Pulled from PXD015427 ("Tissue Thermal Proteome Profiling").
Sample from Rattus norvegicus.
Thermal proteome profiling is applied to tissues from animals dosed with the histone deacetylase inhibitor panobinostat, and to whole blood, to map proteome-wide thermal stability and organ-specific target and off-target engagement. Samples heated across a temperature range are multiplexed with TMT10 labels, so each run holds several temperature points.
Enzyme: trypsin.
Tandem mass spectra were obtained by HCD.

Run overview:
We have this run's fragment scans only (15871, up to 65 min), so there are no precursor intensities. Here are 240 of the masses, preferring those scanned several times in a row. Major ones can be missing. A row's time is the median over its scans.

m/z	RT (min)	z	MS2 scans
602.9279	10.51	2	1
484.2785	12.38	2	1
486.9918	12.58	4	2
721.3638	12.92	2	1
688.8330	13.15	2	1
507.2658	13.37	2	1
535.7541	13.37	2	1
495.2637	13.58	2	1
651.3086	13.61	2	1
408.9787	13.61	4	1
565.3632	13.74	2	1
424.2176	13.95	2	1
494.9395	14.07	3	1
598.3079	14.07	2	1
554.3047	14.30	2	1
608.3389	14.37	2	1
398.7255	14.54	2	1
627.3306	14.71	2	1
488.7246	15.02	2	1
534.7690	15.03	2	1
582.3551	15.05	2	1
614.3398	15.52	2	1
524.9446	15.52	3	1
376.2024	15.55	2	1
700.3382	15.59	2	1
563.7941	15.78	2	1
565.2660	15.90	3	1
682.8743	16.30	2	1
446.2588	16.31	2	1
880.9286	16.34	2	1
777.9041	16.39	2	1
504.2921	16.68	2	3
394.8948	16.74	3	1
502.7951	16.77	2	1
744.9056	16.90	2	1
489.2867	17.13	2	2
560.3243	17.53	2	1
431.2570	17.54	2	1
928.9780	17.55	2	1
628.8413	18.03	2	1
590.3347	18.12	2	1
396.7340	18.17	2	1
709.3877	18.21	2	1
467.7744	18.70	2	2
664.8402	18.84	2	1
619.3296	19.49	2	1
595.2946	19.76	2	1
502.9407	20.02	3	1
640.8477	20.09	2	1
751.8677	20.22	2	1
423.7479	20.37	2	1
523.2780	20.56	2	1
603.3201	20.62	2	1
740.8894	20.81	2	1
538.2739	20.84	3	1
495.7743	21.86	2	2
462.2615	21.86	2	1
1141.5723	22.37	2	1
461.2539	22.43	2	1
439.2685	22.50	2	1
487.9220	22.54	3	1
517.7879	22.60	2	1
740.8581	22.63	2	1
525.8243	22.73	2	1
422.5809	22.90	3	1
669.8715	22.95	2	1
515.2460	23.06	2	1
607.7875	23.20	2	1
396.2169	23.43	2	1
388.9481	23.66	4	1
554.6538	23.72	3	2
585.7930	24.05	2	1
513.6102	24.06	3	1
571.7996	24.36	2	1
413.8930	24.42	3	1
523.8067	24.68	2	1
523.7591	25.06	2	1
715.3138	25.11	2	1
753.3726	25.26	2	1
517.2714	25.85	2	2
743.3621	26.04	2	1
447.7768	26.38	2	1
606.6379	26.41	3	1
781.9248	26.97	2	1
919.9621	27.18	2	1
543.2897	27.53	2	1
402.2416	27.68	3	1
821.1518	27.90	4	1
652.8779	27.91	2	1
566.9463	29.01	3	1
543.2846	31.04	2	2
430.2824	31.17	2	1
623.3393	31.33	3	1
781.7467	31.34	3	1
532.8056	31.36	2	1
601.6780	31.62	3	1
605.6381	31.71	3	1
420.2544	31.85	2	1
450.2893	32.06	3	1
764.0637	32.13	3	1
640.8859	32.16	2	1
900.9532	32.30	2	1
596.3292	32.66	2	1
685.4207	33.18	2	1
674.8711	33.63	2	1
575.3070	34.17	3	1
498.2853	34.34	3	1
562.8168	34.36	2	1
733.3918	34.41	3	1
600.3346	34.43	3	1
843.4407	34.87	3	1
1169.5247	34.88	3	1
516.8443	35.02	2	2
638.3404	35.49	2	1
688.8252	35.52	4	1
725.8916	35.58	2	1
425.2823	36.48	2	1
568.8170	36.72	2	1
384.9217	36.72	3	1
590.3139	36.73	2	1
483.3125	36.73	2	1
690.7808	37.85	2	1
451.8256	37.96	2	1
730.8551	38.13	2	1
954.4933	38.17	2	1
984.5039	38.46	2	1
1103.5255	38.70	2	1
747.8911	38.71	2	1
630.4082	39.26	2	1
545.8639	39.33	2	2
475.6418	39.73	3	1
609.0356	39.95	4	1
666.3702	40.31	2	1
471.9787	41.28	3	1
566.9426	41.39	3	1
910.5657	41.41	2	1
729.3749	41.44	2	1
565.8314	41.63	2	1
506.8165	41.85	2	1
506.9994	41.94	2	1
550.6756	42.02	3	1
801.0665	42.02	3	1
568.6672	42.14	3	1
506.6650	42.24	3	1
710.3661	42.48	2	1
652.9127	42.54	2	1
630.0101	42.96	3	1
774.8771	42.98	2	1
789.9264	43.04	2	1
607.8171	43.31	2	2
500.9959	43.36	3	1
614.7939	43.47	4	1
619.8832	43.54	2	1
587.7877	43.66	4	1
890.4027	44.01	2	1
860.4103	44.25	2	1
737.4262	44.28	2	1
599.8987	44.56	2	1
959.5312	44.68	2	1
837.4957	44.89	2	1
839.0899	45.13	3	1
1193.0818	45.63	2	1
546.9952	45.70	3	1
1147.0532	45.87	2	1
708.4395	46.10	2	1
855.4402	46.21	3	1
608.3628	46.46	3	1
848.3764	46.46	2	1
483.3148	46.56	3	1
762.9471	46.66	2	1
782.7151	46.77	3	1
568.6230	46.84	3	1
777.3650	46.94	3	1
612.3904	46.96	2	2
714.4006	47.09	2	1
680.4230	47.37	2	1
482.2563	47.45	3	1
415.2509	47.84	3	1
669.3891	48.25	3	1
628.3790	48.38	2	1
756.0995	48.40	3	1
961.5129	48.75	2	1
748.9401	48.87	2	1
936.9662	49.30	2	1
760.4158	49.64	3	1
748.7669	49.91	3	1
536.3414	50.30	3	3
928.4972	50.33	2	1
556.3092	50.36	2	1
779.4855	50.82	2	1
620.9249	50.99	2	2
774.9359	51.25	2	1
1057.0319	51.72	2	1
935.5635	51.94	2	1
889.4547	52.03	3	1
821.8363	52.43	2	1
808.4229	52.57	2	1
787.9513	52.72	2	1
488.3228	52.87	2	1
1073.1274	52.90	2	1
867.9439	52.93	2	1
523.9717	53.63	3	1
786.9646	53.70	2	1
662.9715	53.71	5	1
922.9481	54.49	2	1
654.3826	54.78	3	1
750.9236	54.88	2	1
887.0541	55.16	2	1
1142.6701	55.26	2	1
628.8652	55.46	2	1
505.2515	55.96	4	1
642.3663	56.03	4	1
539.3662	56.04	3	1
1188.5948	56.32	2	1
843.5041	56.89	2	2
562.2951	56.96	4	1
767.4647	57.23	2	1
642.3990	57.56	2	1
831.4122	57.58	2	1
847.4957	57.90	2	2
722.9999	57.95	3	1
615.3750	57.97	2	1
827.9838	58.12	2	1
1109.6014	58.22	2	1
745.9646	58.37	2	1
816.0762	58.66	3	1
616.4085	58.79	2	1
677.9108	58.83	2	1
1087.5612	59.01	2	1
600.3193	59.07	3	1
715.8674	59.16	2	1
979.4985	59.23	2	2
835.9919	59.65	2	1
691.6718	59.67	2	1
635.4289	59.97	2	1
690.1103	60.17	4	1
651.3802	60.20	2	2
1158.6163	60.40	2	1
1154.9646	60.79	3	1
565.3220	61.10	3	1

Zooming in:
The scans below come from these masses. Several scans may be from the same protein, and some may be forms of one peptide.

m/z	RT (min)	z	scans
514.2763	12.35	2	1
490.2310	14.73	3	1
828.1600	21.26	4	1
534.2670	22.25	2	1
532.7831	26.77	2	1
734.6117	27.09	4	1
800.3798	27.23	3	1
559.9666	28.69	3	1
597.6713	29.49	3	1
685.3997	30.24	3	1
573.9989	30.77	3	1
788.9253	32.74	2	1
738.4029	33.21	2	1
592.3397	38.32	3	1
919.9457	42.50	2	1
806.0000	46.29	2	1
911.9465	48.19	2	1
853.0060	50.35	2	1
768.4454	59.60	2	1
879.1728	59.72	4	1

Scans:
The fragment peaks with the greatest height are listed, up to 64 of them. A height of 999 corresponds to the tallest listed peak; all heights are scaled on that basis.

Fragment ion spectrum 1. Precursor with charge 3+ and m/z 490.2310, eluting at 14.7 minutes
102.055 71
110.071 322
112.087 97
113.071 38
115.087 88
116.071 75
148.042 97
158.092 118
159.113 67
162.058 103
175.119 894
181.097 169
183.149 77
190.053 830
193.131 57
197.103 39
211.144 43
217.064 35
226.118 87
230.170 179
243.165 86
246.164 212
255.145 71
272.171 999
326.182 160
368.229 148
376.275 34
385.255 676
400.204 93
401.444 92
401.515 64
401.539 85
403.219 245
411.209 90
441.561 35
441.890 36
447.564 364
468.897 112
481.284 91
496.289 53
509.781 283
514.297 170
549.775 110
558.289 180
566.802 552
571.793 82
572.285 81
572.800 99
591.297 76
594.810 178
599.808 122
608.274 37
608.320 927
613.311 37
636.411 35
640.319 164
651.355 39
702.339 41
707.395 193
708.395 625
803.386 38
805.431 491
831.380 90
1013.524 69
Proposed sequence: (+42.01)-M(+15.99)M(+15.99)NGRPGHEPLR - 99%
From: NADH dehydrogenase [ubiquinone] 1 subunit C2 (Ndufc2, A6I691)
Fragment annotation: Imm-E at 102.055, Imm-H at 110.071, Imm-R-NH3 at 112.087, y(1)-NH3 at 158.092, a(1) at 162.058, y(1) at 175.119, internal PL-CO at 183.149, b(1) at 190.053, y(3)++ at 193.131, internal PL at 211.144, y(5)++ at 326.182, y(3)-NH3 at 368.229, y(3) at 385.255, y(7)++ at 403.219, precursor-CH4SO+++ at 468.897, y(4)-H2O at 496.289, y(9)++ at 509.781, y(4) at 514.297, y(10)-NH3++ at 558.289, y(10)++ at 566.802, y(11)-CH4SO++ at 608.320, y(11)++ at 640.319, y(5) at 651.355, y(7) at 805.431

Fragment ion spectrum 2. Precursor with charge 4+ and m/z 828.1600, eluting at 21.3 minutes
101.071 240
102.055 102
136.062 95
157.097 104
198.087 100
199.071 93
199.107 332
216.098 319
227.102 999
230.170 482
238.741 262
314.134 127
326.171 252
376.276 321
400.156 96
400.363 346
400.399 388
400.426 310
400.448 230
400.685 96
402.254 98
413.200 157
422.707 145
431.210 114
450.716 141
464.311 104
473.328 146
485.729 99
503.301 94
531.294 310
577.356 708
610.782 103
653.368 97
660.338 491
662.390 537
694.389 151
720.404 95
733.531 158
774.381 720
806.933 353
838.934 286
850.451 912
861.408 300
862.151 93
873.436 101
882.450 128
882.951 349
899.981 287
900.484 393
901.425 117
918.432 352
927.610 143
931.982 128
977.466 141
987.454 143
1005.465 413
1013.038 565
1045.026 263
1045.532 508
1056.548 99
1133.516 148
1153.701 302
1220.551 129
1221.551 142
Proposed sequence: (+229.16)-ATEENSGSQSPEVSSSDSM(+15.99)PEGHK(+229.16)K(+229.16) selected as M+1 - 99%
From: Golgin subfamily A member 5 (Golga5, Q3ZU82)
Fragment annotation: Imm-Q at 101.071, Imm-E at 102.055, cleaved tag at 230.170, internal SPE at 314.134, internal PEV at 326.171, y(1) at 376.276, b(2) at 402.254, internal SPEV at 413.200, y(4)++ at 464.311, a(3) at 503.301, b(3) at 531.294, y(6)++ at 577.356, b(4) at 660.338, y(8)-CH4SO++ at 662.390, y(8)++ at 694.389, y(2) at 733.531, b(5) at 774.381, y(11)-CH4SO++ at 806.933, y(11)++ at 838.934, y(12)-CH4SO++ at 850.451, b(6) at 861.408, y(12)++ at 882.450, y(12)++ 13C at 882.951, y(13)-CH4SO++ at 899.981, y(13)-CH4SO++ 13C at 900.484, b(7) at 918.432, y(4) at 927.610, y(13)++ at 931.982, a(8) at 977.466, b(8)-H2O at 987.454, b(8) at 1005.465, y(15)-CH4SO++ at 1013.038, y(15)++ at 1045.026, y(15)++ 13C at 1045.532, b(9) at 1133.516, y(6) at 1153.701, b(10) at 1220.551, b(10) 13C at 1221.551

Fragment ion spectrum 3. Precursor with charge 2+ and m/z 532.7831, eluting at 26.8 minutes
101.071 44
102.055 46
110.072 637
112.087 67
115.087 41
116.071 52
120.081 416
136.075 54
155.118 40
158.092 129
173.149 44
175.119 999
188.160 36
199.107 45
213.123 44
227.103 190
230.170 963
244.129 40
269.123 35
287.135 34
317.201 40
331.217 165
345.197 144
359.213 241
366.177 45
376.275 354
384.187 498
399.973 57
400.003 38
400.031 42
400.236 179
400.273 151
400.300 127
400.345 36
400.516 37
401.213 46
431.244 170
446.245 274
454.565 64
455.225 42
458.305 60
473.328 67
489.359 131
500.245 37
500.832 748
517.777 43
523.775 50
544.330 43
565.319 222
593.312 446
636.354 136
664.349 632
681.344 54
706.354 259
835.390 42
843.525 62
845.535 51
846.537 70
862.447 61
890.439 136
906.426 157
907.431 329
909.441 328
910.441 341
Proposed sequence: unknown

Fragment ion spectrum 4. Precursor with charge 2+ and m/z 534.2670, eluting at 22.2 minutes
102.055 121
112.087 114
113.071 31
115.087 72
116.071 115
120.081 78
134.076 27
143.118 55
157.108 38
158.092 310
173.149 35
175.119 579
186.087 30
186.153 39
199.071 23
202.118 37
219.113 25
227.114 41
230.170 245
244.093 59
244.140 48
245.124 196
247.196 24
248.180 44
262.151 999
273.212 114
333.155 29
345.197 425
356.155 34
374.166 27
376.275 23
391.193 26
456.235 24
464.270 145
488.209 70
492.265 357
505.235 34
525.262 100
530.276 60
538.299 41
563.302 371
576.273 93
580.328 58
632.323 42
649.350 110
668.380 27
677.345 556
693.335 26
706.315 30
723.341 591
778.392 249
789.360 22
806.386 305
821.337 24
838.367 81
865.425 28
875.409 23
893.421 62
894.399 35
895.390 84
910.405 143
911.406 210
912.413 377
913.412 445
Proposed sequence: (+229.16)-DFANESR - 90%
From: Heat shock protein 75 kDa, mitochondrial (Trap1, Q5XHZ0)
Fragment annotation: Imm-E at 102.055, Imm-R-NH3 at 112.087, Imm-F at 120.081, y(1)-H2O at 157.108, y(1)-NH3 at 158.092, y(1) at 175.119, internal AN at 186.087, internal FA at 219.113, cleaved tag at 230.170, internal NE at 244.093, y(2)-H2O at 244.140, y(2)-NH3 at 245.124, y(2) at 262.151, internal FAN at 333.155, b(1) at 345.197, y(3)-NH3 at 374.166, y(3) at 391.193, a(2) at 464.270, y(4)-NH3 at 488.209, b(2) at 492.265, y(4) at 505.235, precursor-H2O++ at 525.262, b(3) at 563.302, y(5) at 576.273, a(4) at 649.350, b(4) at 677.345, y(6)-NH3 at 706.315, y(6) at 723.341, a(5) at 778.392, b(5)-NH3 at 789.360, b(5) at 806.386, a(6) at 865.425, b(6)-H2O at 875.409, b(6) at 893.421

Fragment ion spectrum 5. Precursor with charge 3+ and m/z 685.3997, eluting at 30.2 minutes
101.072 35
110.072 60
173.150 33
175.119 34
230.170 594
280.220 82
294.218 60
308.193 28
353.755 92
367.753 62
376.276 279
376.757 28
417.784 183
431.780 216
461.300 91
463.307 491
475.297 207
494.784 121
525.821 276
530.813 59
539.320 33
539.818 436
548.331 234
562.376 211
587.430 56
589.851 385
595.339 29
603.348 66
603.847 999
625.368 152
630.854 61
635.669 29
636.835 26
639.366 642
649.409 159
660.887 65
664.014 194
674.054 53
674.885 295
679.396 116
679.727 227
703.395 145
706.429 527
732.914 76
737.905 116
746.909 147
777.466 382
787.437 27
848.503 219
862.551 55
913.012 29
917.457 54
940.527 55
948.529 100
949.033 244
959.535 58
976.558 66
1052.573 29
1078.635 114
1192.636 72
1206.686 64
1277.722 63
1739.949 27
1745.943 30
Proposed sequence: (+229.16)-K(+229.16)FQSEQAAGSVSK(+229.16) - 99%
From: Mitochondrial fission 1 protein (Fis1, P84817)
Fragment annotation: Imm-Q at 101.072, cleaved tag at 230.170, b(1)++ at 294.218, b(2)++ at 367.753, y(1) at 376.276, b(3)++ at 431.780, y(2) at 463.307, b(4)++ at 475.297, b(5)-H2O++ at 530.813, b(5)++ at 539.818, y(3) at 562.376, b(1) at 587.430, b(6)-NH3++ at 595.339, b(6)++ at 603.847, b(7)-NH3++ at 630.854, b(7)++ at 639.366, y(4) at 649.409, b(8)++ at 674.885, precursor-H2O+++ at 679.396, precursor-NH3+++ at 679.727, b(9)++ at 703.395, y(5) at 706.429, b(10)-H2O++ at 737.905, b(10)++ at 746.909, y(6) at 777.466, b(11)-H2O++ at 787.437, y(7) at 848.503, b(3) at 862.551, y(8)-NH3 at 959.535, y(8) at 976.558, b(5) at 1078.635, y(10) at 1192.636, b(6) at 1206.686, b(7) at 1277.722

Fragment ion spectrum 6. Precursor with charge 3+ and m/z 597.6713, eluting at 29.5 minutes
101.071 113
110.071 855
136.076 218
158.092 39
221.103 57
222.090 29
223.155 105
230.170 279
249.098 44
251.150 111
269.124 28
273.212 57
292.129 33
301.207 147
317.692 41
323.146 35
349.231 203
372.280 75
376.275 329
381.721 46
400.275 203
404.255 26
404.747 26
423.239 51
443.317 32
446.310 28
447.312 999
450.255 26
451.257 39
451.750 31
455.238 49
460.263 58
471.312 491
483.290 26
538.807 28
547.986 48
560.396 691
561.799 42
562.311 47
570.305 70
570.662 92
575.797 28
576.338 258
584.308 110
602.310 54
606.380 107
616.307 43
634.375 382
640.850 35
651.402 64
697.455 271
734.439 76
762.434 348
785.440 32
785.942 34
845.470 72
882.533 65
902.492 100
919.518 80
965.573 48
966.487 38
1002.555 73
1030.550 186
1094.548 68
Proposed sequence: (+229.16)-AVAYQM(+15.99)GQHLAK(+229.16) - 99%
From: Marginal zone B- and B1-cell-specific protein (Mzb1, Q561R0)
Fragment annotation: Imm-Q at 101.071, Imm-H at 110.071, Imm-Y at 136.076, internal HL-CO at 223.155, cleaved tag at 230.170, internal HL at 251.150, a(1) at 273.212, internal YQ at 292.129, b(1) at 301.207, internal GQH at 323.146, y(4)++ at 349.231, a(2) at 372.280, y(1) at 376.275, b(2) at 400.275, y(5)-NH3++ at 404.747, a(3) at 443.317, y(2) at 447.312, b(3) at 471.312, y(3) at 560.396, precursor-CH4SO+++ at 576.338, a(4) at 606.380, b(9)++ at 616.307, b(4) at 634.375, y(4) at 697.455, a(5) at 734.439, b(5) at 762.434, b(6)-CH4SO at 845.470, y(6) at 882.533, b(7)-CH4SO at 902.492, y(7)-CH4SO at 965.573, b(7) at 966.487, b(8)-CH4SO at 1030.550, b(8) at 1094.548

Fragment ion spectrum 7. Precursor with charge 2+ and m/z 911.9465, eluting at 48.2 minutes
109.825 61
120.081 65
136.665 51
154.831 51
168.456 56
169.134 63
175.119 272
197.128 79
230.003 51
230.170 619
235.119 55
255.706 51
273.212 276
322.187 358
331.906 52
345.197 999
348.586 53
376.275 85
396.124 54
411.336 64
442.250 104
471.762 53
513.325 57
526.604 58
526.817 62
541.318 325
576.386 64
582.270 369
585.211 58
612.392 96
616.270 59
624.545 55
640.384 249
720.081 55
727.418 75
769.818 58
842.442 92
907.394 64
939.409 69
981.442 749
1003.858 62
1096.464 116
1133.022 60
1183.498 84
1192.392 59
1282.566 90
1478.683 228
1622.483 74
Proposed sequence: (+229.16)-DPVVSN(+0.98)GNLDMEFR - 99%
From: Phospholipid transfer protein (Pltp, E9PSP1)
Fragment annotation: Imm-F at 120.081, internal PV-CO at 169.134, y(1) at 175.119, internal PV at 197.128, cleaved tag at 230.170, y(2) at 322.187, b(1) at 345.197, b(2) at 442.250, a(3) at 513.325, b(3) at 541.318, y(4) at 582.270, a(4) at 612.392, b(4) at 640.384, b(5) at 727.418, b(6) at 842.442, y(7)-NH3 at 907.394, y(8) at 981.442, y(9) at 1096.464, y(10) at 1183.498, y(11) at 1282.566, y(13) at 1478.683

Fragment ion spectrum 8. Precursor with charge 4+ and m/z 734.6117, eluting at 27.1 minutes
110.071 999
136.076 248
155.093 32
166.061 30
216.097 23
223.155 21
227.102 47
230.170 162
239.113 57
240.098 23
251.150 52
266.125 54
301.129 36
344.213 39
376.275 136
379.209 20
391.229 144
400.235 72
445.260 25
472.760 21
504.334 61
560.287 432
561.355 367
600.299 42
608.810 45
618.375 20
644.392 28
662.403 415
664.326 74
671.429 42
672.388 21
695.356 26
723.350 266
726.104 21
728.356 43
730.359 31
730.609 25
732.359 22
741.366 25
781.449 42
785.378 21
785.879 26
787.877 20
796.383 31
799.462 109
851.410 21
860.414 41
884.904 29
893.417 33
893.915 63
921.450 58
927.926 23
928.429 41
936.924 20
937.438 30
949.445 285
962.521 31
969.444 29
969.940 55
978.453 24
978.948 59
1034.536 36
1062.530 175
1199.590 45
Proposed sequence: (+229.16)-NTDYPELHQQNTDSTYHTGQK(+229.16) - 99%
From: Golgin subfamily A member 5 (Golga5, Q3ZU82)
Fragment annotation: Imm-H at 110.071, Imm-Y at 136.076, internal NT at 216.097, internal LH-CO at 223.155, internal PE at 227.102, cleaved tag at 230.170, internal HT at 239.113, internal LH at 251.150, internal HQ at 266.125, internal YH at 301.129, b(1) at 344.213, y(1) at 376.275, internal LHQ at 379.209, y(5)-H2O++ at 391.229, y(5)++ at 400.235, b(2) at 445.260, y(6)-H2O++ at 472.760, y(2) at 504.334, b(3) at 560.287, y(3) at 561.355, b(8)++ at 600.299, y(4)-H2O at 644.392, y(4) at 662.403, b(9)++ at 664.326, a(4) at 695.356, b(4) at 723.350, b(10)++ at 728.356, precursor-NH3++++ at 730.359, precursor-NH3++++ 13C at 730.609, y(5)-H2O at 781.449, b(11)++ at 785.378, b(11)++ 13C at 785.879, y(12)-NH3++ at 796.383, y(5) at 799.462, y(13)-NH3++ at 860.414, b(13)-NH3++ at 884.904, b(13)++ at 893.417, b(13)++ 13C at 893.915, a(6) at 921.450, b(14)-H2O++ at 927.926, b(14)-H2O++ 13C at 928.429, b(14)++ at 936.924, b(6) at 949.445, y(6) at 962.521, b(15)-H2O++ at 978.453, b(15)-NH3++ at 978.948, a(7) at 1034.536, b(7) at 1062.530, b(8) at 1199.590

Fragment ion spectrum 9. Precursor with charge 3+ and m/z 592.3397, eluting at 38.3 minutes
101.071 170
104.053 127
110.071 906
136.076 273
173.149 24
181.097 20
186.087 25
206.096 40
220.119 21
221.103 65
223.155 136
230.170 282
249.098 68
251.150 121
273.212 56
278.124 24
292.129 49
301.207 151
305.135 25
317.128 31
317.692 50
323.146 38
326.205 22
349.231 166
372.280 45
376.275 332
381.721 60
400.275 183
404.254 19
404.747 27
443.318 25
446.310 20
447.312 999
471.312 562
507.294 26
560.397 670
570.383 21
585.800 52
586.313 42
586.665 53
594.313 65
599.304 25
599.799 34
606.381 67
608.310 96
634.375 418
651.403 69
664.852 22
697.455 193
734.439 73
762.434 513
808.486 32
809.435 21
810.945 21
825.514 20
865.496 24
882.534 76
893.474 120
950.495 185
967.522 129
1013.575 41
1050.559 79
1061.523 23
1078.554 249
Relative to scan 6, this peptide measures about 15.99 Da lighter. Shared peaks include that scan's b(4), b(5), y(1), y(2), y(3), y(4), y(4)++ and y(6). Moved by the same mass, divided by the ion's charge: scan 6's b(7) to 950.495, b(8) to 1078.554, b(9)++ to 608.310.
Proposed sequence: (+229.16)-AVAYQMGQHLAK(+229.16) - 99%
From: Marginal zone B- and B1-cell-specific protein (Mzb1, Q561R0)
Fragment annotation: Imm-Q at 101.071, Imm-M at 104.053, Imm-H at 110.071, Imm-Y at 136.076, internal GQ at 186.087, internal HL-CO at 223.155, cleaved tag at 230.170, internal HL at 251.150, a(1) at 273.212, internal YQ at 292.129, b(1) at 301.207, internal QMG at 317.128, internal GQH at 323.146, y(4)++ at 349.231, a(2) at 372.280, y(1) at 376.275, b(2) at 400.275, y(5)-NH3++ at 404.747, a(3) at 443.318, y(2) at 447.312, b(3) at 471.312, y(7)++ at 507.294, y(3) at 560.397, precursor-NH3+++ at 586.665, b(9)-H2O++ at 599.304, b(9)-NH3++ at 599.799, a(4) at 606.381, b(9)++ at 608.310, b(4) at 634.375, b(10)++ at 664.852, y(4) at 697.455, a(5) at 734.439, b(5) at 762.434, y(5)-NH3 at 808.486, y(5) at 825.514, y(6) at 882.534, b(6) at 893.474, b(7) at 950.495, y(7) at 1013.575, a(8) at 1050.559, b(8)-NH3 at 1061.523, b(8) at 1078.554

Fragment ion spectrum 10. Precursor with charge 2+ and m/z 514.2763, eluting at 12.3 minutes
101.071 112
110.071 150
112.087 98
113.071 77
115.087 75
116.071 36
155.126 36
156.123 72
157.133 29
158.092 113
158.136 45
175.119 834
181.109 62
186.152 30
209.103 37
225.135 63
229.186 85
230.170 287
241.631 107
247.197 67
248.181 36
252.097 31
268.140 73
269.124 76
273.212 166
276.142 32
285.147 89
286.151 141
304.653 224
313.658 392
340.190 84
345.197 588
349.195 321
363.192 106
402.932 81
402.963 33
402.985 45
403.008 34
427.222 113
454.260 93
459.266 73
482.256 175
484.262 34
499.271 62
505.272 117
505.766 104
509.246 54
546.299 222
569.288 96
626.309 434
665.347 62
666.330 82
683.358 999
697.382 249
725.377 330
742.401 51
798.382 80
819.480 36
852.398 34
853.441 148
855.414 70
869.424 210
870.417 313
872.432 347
Proposed sequence: (+229.16)-DHSGVQR - 99%
From: Insulin-like growth factor binding protein 7 (Igfbp7, F1M9B2)
Fragment annotation: Imm-Q at 101.071, Imm-H at 110.071, Imm-R-NH3 at 112.087, y(1)-NH3 at 158.092, y(1) at 175.119, cleaved tag at 230.170, y(2)-NH3 at 286.151, b(4)-H2O++ at 304.653, b(4)++ at 313.658, b(1) at 345.197, b(5)++ at 363.192, b(6)++ at 427.222, a(2) at 454.260, y(4) at 459.266, b(2) at 482.256, precursor-H2O++ at 505.272, precursor-NH3++ at 505.766, y(5) at 546.299, b(3) at 569.288, b(4) at 626.309, y(6)-H2O at 665.347, y(6)-NH3 at 666.330, y(6) at 683.358, a(5) at 697.382, b(5) at 725.377, b(6) at 853.441

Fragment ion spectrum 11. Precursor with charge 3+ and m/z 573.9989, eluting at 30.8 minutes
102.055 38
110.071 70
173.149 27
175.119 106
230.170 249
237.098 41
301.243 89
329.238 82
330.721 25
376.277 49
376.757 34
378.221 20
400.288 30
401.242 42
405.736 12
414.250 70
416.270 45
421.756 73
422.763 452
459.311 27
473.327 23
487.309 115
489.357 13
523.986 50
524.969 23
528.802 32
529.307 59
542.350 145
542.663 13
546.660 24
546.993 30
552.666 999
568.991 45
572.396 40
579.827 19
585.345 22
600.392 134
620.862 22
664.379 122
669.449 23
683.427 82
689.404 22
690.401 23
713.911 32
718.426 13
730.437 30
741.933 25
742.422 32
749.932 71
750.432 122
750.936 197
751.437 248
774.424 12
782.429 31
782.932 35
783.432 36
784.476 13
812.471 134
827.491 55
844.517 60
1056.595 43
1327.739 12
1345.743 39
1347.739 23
Proposed sequence: (+229.16)-VSALM(+15.99)EPSQK(+229.16)R - 99%
From: Tensin 3 (Tns3, A0A8I6A502)
Fragment annotation: Imm-E at 102.055, y(1) at 175.119, cleaved tag at 230.170, a(1) at 301.243, b(1) at 329.238, y(3)++ at 330.721, y(5)-NH3++ at 414.250, b(2) at 416.270, y(5)++ at 422.763, a(3) at 459.311, b(3) at 487.309, precursor-CH4SO+++ at 552.666, a(4) at 572.396, b(4) at 600.392, b(5)-CH4SO at 683.427, y(4)-NH3 at 730.437, b(6)-CH4SO at 812.471, y(5)-NH3 at 827.491, y(5) at 844.517, y(7)-CH4SO at 1056.595

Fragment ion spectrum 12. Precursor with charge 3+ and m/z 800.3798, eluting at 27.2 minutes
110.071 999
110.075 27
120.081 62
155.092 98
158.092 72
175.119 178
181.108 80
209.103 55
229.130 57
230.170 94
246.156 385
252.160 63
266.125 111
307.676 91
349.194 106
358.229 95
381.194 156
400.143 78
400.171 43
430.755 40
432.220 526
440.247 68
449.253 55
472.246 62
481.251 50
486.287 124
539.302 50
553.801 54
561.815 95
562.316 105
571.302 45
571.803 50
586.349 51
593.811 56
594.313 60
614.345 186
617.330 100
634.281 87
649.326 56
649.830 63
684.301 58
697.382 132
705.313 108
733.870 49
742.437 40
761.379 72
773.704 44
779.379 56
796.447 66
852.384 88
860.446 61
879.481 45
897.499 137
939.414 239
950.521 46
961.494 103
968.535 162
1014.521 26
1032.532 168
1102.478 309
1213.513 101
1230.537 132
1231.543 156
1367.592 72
Proposed sequence: (+229.16)-QQQM(+15.99)VTAHQYSFASDGEAR - 99%
From: Tensin 3 (Tns3, A0A8I6A502)
Fragment annotation: Imm-H at 110.071, Imm-F at 120.081, y(1)-NH3 at 158.092, y(1) at 175.119, internal AH-CO at 181.108, internal AH at 209.103, y(2)-NH3 at 229.130, cleaved tag at 230.170, y(2) at 246.156, internal HQ at 266.125, b(1) at 358.229, y(4) at 432.220, b(2) at 486.287, a(3) at 586.349, b(3) at 614.345, y(6) at 634.281, b(9)++ at 649.326, b(9)++ 13C at 649.830, y(12)++ at 684.301, b(4)-CH4SO at 697.382, y(7) at 705.313, b(4) at 761.379, b(5)-CH4SO at 796.447, y(8) at 852.384, b(5) at 860.446, b(6)-CH4SO at 897.499, y(9) at 939.414, b(6) at 961.494, b(7)-CH4SO at 968.535, b(7)-H2O at 1014.521, b(7) at 1032.532, y(10) at 1102.478, y(11)-NH3 at 1213.513, y(11) at 1230.537, y(11) 13C at 1231.543, y(12) at 1367.592

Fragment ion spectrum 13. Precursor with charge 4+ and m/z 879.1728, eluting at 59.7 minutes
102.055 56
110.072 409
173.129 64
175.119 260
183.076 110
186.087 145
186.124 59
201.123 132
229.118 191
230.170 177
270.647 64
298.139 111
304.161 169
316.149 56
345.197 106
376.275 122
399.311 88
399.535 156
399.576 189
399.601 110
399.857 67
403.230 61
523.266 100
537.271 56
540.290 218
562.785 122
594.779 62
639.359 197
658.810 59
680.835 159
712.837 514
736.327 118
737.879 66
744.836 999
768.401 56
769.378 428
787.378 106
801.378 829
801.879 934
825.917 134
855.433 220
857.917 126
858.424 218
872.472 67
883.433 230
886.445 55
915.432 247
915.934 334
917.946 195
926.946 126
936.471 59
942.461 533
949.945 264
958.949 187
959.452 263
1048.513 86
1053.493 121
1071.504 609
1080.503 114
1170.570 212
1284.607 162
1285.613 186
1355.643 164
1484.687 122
Proposed sequence: (+229.16)-DLAM(+15.99)M(+15.99)IHDQGDLIDSIEANVESSEVHVER - 99%
From: Syntaxin-12 (Stx12, G3V7P1)
Fragment annotation: Imm-E at 102.055, Imm-H at 110.072, internal SI-CO at 173.129, y(1) at 175.119, internal QG at 186.087, internal SI at 201.123, internal DL at 229.118, cleaved tag at 230.170, y(4)++ at 270.647, internal IDS-H2O at 298.139, y(2) at 304.161, internal IDS at 316.149, b(1) at 345.197, y(3) at 403.230, y(4)-NH3 at 523.266, b(7)++ at 537.271, y(4) at 540.290, b(8)++ at 594.779, y(5) at 639.359, b(9)++ at 658.810, b(11)-NH3++ at 736.327, b(11)++ at 744.836, y(6) at 768.401, b(12)++ at 801.378, b(12)++ 13C at 801.879, y(7) at 855.433, b(13)++ at 857.917, b(13)++ 13C at 858.424, b(6)-CH4SO at 872.472, b(14)++ at 915.432, b(14)++ 13C at 915.934, b(6) at 936.471, y(8) at 942.461, b(15)-H2O++ at 949.945, b(15)++ at 958.949, b(15)++ 13C at 959.452, y(9)-H2O at 1053.493, y(9) at 1071.504, y(10) at 1170.570, y(11) at 1284.607, y(11) 13C at 1285.613, y(12) at 1355.643, y(13) at 1484.687

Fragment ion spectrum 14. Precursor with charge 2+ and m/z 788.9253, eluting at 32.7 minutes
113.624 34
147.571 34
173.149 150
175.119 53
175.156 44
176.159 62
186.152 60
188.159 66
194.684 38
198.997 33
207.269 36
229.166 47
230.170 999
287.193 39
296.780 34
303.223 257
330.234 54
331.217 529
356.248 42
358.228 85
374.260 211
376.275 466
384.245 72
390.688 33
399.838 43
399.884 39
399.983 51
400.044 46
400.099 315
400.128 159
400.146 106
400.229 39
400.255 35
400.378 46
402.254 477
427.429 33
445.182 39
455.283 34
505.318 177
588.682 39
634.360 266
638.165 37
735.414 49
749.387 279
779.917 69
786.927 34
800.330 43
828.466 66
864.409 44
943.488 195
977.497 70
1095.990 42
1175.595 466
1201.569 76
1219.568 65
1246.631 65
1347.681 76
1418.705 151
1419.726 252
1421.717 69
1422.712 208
Proposed sequence: (+229.16)-TAPTLDDEEK(+229.16) - 99%
From: Marginal zone B- and B1-cell-specific protein (Mzb1, Q561R0)
Fragment annotation: cleaved tag at 230.170, a(1) at 303.223, b(1) at 331.217, a(2) at 374.260, y(1) at 376.275, b(2)-H2O at 384.245, b(2) at 402.254, y(2) at 505.318, y(3) at 634.360, y(4) at 749.387, precursor-H2O++ at 779.917, b(6) at 828.466, y(5) at 864.409, b(7) at 943.488, y(6) at 977.497, y(8) at 1175.595, b(9) at 1201.569, y(9) at 1246.631

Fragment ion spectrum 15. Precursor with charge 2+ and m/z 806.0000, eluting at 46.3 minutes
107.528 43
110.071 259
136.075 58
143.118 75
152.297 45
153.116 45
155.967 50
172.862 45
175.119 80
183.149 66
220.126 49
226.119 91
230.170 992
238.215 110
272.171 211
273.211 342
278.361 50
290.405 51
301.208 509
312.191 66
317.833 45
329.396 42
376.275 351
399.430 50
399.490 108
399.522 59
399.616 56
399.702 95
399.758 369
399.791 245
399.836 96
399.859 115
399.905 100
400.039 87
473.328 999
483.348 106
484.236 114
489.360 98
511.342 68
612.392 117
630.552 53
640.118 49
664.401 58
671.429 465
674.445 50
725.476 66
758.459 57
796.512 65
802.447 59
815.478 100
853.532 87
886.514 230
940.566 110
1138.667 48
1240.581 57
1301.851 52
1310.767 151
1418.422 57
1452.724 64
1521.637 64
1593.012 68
Proposed sequence: (+229.16)-APLTLAGSPTPK(+229.16) - 99%
From: WIZ zinc finger (Wiz, A0A8I5ZPR7)
Fragment annotation: cleaved tag at 230.170, a(1) at 273.211, b(1) at 301.208, internal PLT at 312.191, y(1) at 376.275, y(2) at 473.328, a(3) at 483.348, b(3) at 511.342, b(4) at 612.392, y(4) at 671.429, b(5) at 725.476, y(5) at 758.459, b(6) at 796.512, y(6) at 815.478, b(7) at 853.532, y(7) at 886.514, b(8) at 940.566, b(10) at 1138.667

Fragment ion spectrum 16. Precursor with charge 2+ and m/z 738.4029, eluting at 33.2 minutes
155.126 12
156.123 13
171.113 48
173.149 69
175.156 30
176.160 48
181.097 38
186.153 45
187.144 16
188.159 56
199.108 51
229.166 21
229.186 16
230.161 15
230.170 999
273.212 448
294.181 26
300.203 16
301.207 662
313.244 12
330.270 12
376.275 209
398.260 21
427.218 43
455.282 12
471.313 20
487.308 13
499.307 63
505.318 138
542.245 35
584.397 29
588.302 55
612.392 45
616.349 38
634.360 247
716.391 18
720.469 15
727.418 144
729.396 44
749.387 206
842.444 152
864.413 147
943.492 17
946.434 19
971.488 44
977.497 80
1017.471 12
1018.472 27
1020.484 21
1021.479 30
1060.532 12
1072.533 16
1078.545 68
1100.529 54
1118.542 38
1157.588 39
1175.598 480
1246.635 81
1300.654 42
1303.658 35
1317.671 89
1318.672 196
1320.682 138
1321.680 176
Against scan 14, the neutral mass is about 101.04 Da lighter. Shared peaks include scan 14's y(1), y(2), y(3), y(4), y(5), y(6) and y(8). Shifted by that mass: that scan's b(2) to 301.207 (b(1) here), b(6) to 727.418 (b(5) here), b(7) to 842.444 (b(6) here), b(9) to 1100.529 (b(8) here).
Proposed sequence: (+229.16)-APTLDDEEK(+229.16) - 99%
From: Marginal zone B- and B1-cell-specific protein (Mzb1, Q561R0)
Fragment annotation: internal PT-CO at 171.113, internal PT-H2O at 181.097, internal PT at 199.108, cleaved tag at 230.170, a(1) at 273.212, b(1) at 301.207, y(1) at 376.275, b(2) at 398.260, internal PTLD at 427.218, a(3) at 471.313, y(2)-H2O at 487.308, b(3) at 499.307, y(2) at 505.318, internal PTLDD at 542.245, a(4) at 584.397, y(8)++ at 588.302, b(4) at 612.392, y(3)-H2O at 616.349, y(3) at 634.360, b(5) at 727.418, precursor-H2O++ at 729.396, y(4) at 749.387, b(6) at 842.444, y(5) at 864.413, a(7) at 943.492, b(7) at 971.488, y(6) at 977.497, y(7)-H2O at 1060.532, a(8) at 1072.533, y(7) at 1078.545, b(8) at 1100.529, y(8)-H2O at 1157.588, y(8) at 1175.598

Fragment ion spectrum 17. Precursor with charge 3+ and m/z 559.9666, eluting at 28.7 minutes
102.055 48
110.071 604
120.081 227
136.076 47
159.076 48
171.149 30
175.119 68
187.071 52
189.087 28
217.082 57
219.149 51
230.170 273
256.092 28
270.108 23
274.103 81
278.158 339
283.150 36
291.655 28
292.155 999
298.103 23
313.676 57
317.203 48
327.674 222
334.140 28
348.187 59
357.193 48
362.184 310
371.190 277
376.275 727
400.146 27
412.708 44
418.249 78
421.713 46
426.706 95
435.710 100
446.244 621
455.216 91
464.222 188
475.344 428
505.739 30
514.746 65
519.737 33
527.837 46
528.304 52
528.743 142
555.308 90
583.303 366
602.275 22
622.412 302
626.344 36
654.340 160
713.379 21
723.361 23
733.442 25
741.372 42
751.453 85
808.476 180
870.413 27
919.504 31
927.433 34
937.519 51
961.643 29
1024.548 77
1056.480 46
Proposed sequence: (+229.16)-SEHASEGEFVK(+229.16) - 99%
From: Basigin (Bsg, P26453)
Fragment annotation: Imm-E at 102.055, Imm-H at 110.071, Imm-F at 120.081, internal AS at 159.076, internal EG at 187.071, internal SE-CO at 189.087, internal SE at 217.082, cleaved tag at 230.170, internal SEG-H2O at 256.092, internal SEG at 274.103, b(3)-H2O++ at 283.150, b(3)++ at 292.155, b(1) at 317.203, b(4)++ at 327.674, internal GEF at 334.140, b(5)-H2O++ at 362.184, b(5)++ at 371.190, y(1) at 376.275, a(2) at 418.249, b(6)-H2O++ at 426.706, b(6)++ at 435.710, b(2) at 446.244, b(7)-H2O++ at 455.216, b(7)++ at 464.222, y(2) at 475.344, b(8)-H2O++ at 519.737, b(8)++ at 528.743, a(3) at 555.308, b(3) at 583.303, b(9)++ at 602.275, y(3) at 622.412, a(4) at 626.344, b(4) at 654.340, a(5) at 713.379, b(5)-H2O at 723.361, y(4)-H2O at 733.442, b(5) at 741.372, y(4) at 751.453, y(5) at 808.476, b(6) at 870.413, y(6)-H2O at 919.504, b(7) at 927.433, y(6) at 937.519, y(7) at 1024.548, b(8) at 1056.480

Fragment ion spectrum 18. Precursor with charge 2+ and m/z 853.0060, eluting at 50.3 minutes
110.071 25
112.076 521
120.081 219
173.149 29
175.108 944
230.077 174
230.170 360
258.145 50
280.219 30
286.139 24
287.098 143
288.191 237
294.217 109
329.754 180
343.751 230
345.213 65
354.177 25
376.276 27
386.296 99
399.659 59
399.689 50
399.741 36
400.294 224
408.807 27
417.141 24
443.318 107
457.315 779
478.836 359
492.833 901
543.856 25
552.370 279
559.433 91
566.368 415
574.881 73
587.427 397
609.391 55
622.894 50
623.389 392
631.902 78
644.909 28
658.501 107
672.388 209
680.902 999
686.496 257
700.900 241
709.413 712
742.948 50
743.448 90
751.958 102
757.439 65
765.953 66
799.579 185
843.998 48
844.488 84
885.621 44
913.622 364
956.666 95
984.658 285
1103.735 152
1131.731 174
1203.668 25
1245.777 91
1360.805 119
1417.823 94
Proposed sequence: unknown

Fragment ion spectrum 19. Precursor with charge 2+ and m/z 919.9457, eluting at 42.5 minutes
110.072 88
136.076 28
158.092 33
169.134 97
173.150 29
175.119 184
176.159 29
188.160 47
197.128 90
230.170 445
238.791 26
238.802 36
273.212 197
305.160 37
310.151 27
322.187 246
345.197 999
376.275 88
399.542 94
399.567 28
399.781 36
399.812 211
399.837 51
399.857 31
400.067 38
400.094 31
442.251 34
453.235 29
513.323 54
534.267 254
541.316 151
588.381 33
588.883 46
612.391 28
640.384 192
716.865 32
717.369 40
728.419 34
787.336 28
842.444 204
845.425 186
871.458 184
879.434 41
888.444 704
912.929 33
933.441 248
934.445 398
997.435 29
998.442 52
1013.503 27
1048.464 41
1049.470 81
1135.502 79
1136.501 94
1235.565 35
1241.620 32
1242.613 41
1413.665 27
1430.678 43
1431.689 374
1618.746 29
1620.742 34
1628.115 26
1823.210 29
Compared with scan 7, this peptide measures about 16.00 Da heavier. The peaks in common include that scan's b(1), b(2), b(3), b(4), b(6), y(1) and y(2). Shifted by that mass: that scan's y(8) to 997.435.
Proposed sequence: (+229.16)-DPVVSN(+0.98)GNLDM(+15.99)EFR - 95%
From: Phospholipid transfer protein (Pltp, E9PSP1)
Fragment annotation: y(1)-NH3 at 158.092, y(1) at 175.119, cleaved tag at 230.170, y(2)-NH3 at 305.160, y(2) at 322.187, b(1) at 345.197, b(2) at 442.251, a(3) at 513.323, y(4)-CH4SO at 534.267, b(3) at 541.316, a(4) at 612.391, b(4) at 640.384, b(6) at 842.444, y(8)-CH4SO at 933.441, y(8) at 997.435, b(8) at 1013.503, y(9)-CH4SO at 1048.464, y(10)-CH4SO at 1135.502, y(10)-CH4SO 13C at 1136.501, b(10) at 1241.620, b(10) 13C at 1242.613

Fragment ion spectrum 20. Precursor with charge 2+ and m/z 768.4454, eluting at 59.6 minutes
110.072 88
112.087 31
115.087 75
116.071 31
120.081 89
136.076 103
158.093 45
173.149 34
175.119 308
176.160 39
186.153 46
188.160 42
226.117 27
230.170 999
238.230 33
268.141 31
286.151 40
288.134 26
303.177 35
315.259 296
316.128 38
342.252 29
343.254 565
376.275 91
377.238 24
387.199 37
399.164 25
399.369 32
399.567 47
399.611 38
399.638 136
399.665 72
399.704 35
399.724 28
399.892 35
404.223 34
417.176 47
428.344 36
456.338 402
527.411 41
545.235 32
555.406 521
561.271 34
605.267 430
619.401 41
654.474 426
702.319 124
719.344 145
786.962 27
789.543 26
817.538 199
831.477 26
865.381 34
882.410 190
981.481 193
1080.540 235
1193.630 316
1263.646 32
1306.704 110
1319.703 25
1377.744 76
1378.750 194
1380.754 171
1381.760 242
Proposed sequence: unknown

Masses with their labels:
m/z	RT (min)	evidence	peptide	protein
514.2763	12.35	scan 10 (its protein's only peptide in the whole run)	(+229.16)-DHSGVQR	Igfbp7 (rests on one peptide)
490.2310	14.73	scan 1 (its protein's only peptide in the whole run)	(+42.01)-M(+15.99)M(+15.99)NGRPGHEPLR	Ndufc2 (rests on one peptide)
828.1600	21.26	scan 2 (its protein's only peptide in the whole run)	(+229.16)-ATEENSGSQSPEVSSSDSM(+15.99)PEGHK(+229.16)K(+229.16) selected as M+1	Golga5 (rests on one peptide)
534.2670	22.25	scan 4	(+229.16)-DFANESR	Trap1
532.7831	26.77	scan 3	unknown	-
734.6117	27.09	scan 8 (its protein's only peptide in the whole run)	(+229.16)-NTDYPELHQQNTDSTYHTGQK(+229.16)	Golga5 (rests on one peptide)
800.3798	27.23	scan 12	(+229.16)-QQQM(+15.99)VTAHQYSFASDGEAR	Tns3
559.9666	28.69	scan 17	(+229.16)-SEHASEGEFVK(+229.16)	Bsg
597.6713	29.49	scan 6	(+229.16)-AVAYQM(+15.99)GQHLAK(+229.16)	Mzb1
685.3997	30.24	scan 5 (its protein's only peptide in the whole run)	(+229.16)-K(+229.16)FQSEQAAGSVSK(+229.16)	Fis1 (rests on one peptide)
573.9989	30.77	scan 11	(+229.16)-VSALM(+15.99)EPSQK(+229.16)R	Tns3
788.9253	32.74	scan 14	(+229.16)-TAPTLDDEEK(+229.16)	Mzb1
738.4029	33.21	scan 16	(+229.16)-APTLDDEEK(+229.16)	Mzb1
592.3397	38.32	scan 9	(+229.16)-AVAYQMGQHLAK(+229.16)	Mzb1
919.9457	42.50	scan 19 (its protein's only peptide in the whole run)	(+229.16)-DPVVSN(+0.98)GNLDM(+15.99)EFR	Pltp (rests on one peptide)
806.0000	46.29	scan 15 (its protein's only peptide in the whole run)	(+229.16)-APLTLAGSPTPK(+229.16)	Wiz (rests on one peptide)
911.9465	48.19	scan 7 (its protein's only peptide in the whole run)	(+229.16)-DPVVSN(+0.98)GNLDMEFR	Pltp (rests on one peptide)
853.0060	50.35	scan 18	unknown	-
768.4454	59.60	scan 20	unknown	-
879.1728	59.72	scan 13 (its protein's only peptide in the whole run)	(+229.16)-DLAM(+15.99)M(+15.99)IHDQGDLIDSIEANVESSEVHVER	Stx12 (rests on one peptide)

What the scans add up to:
- Scans 2 and 8: 2 peptides of Golgin subfamily A member 5 (Golga5, Q3ZU82). These scans cover residues 39-59 and 170-194 of its 728 residues.
- Scans 6, 9, 14 and 16: 3 peptides of Marginal zone B- and B1-cell-specific protein (Mzb1, Q561R0). These scans cover residues 29-38 and 54-65 of its 188 residues.
- Scans 11 and 12: 2 peptides of Tensin 3 (Tns3, A0A8I6A502). These scans cover residues 299-309 and 743-761 of its 1595 residues.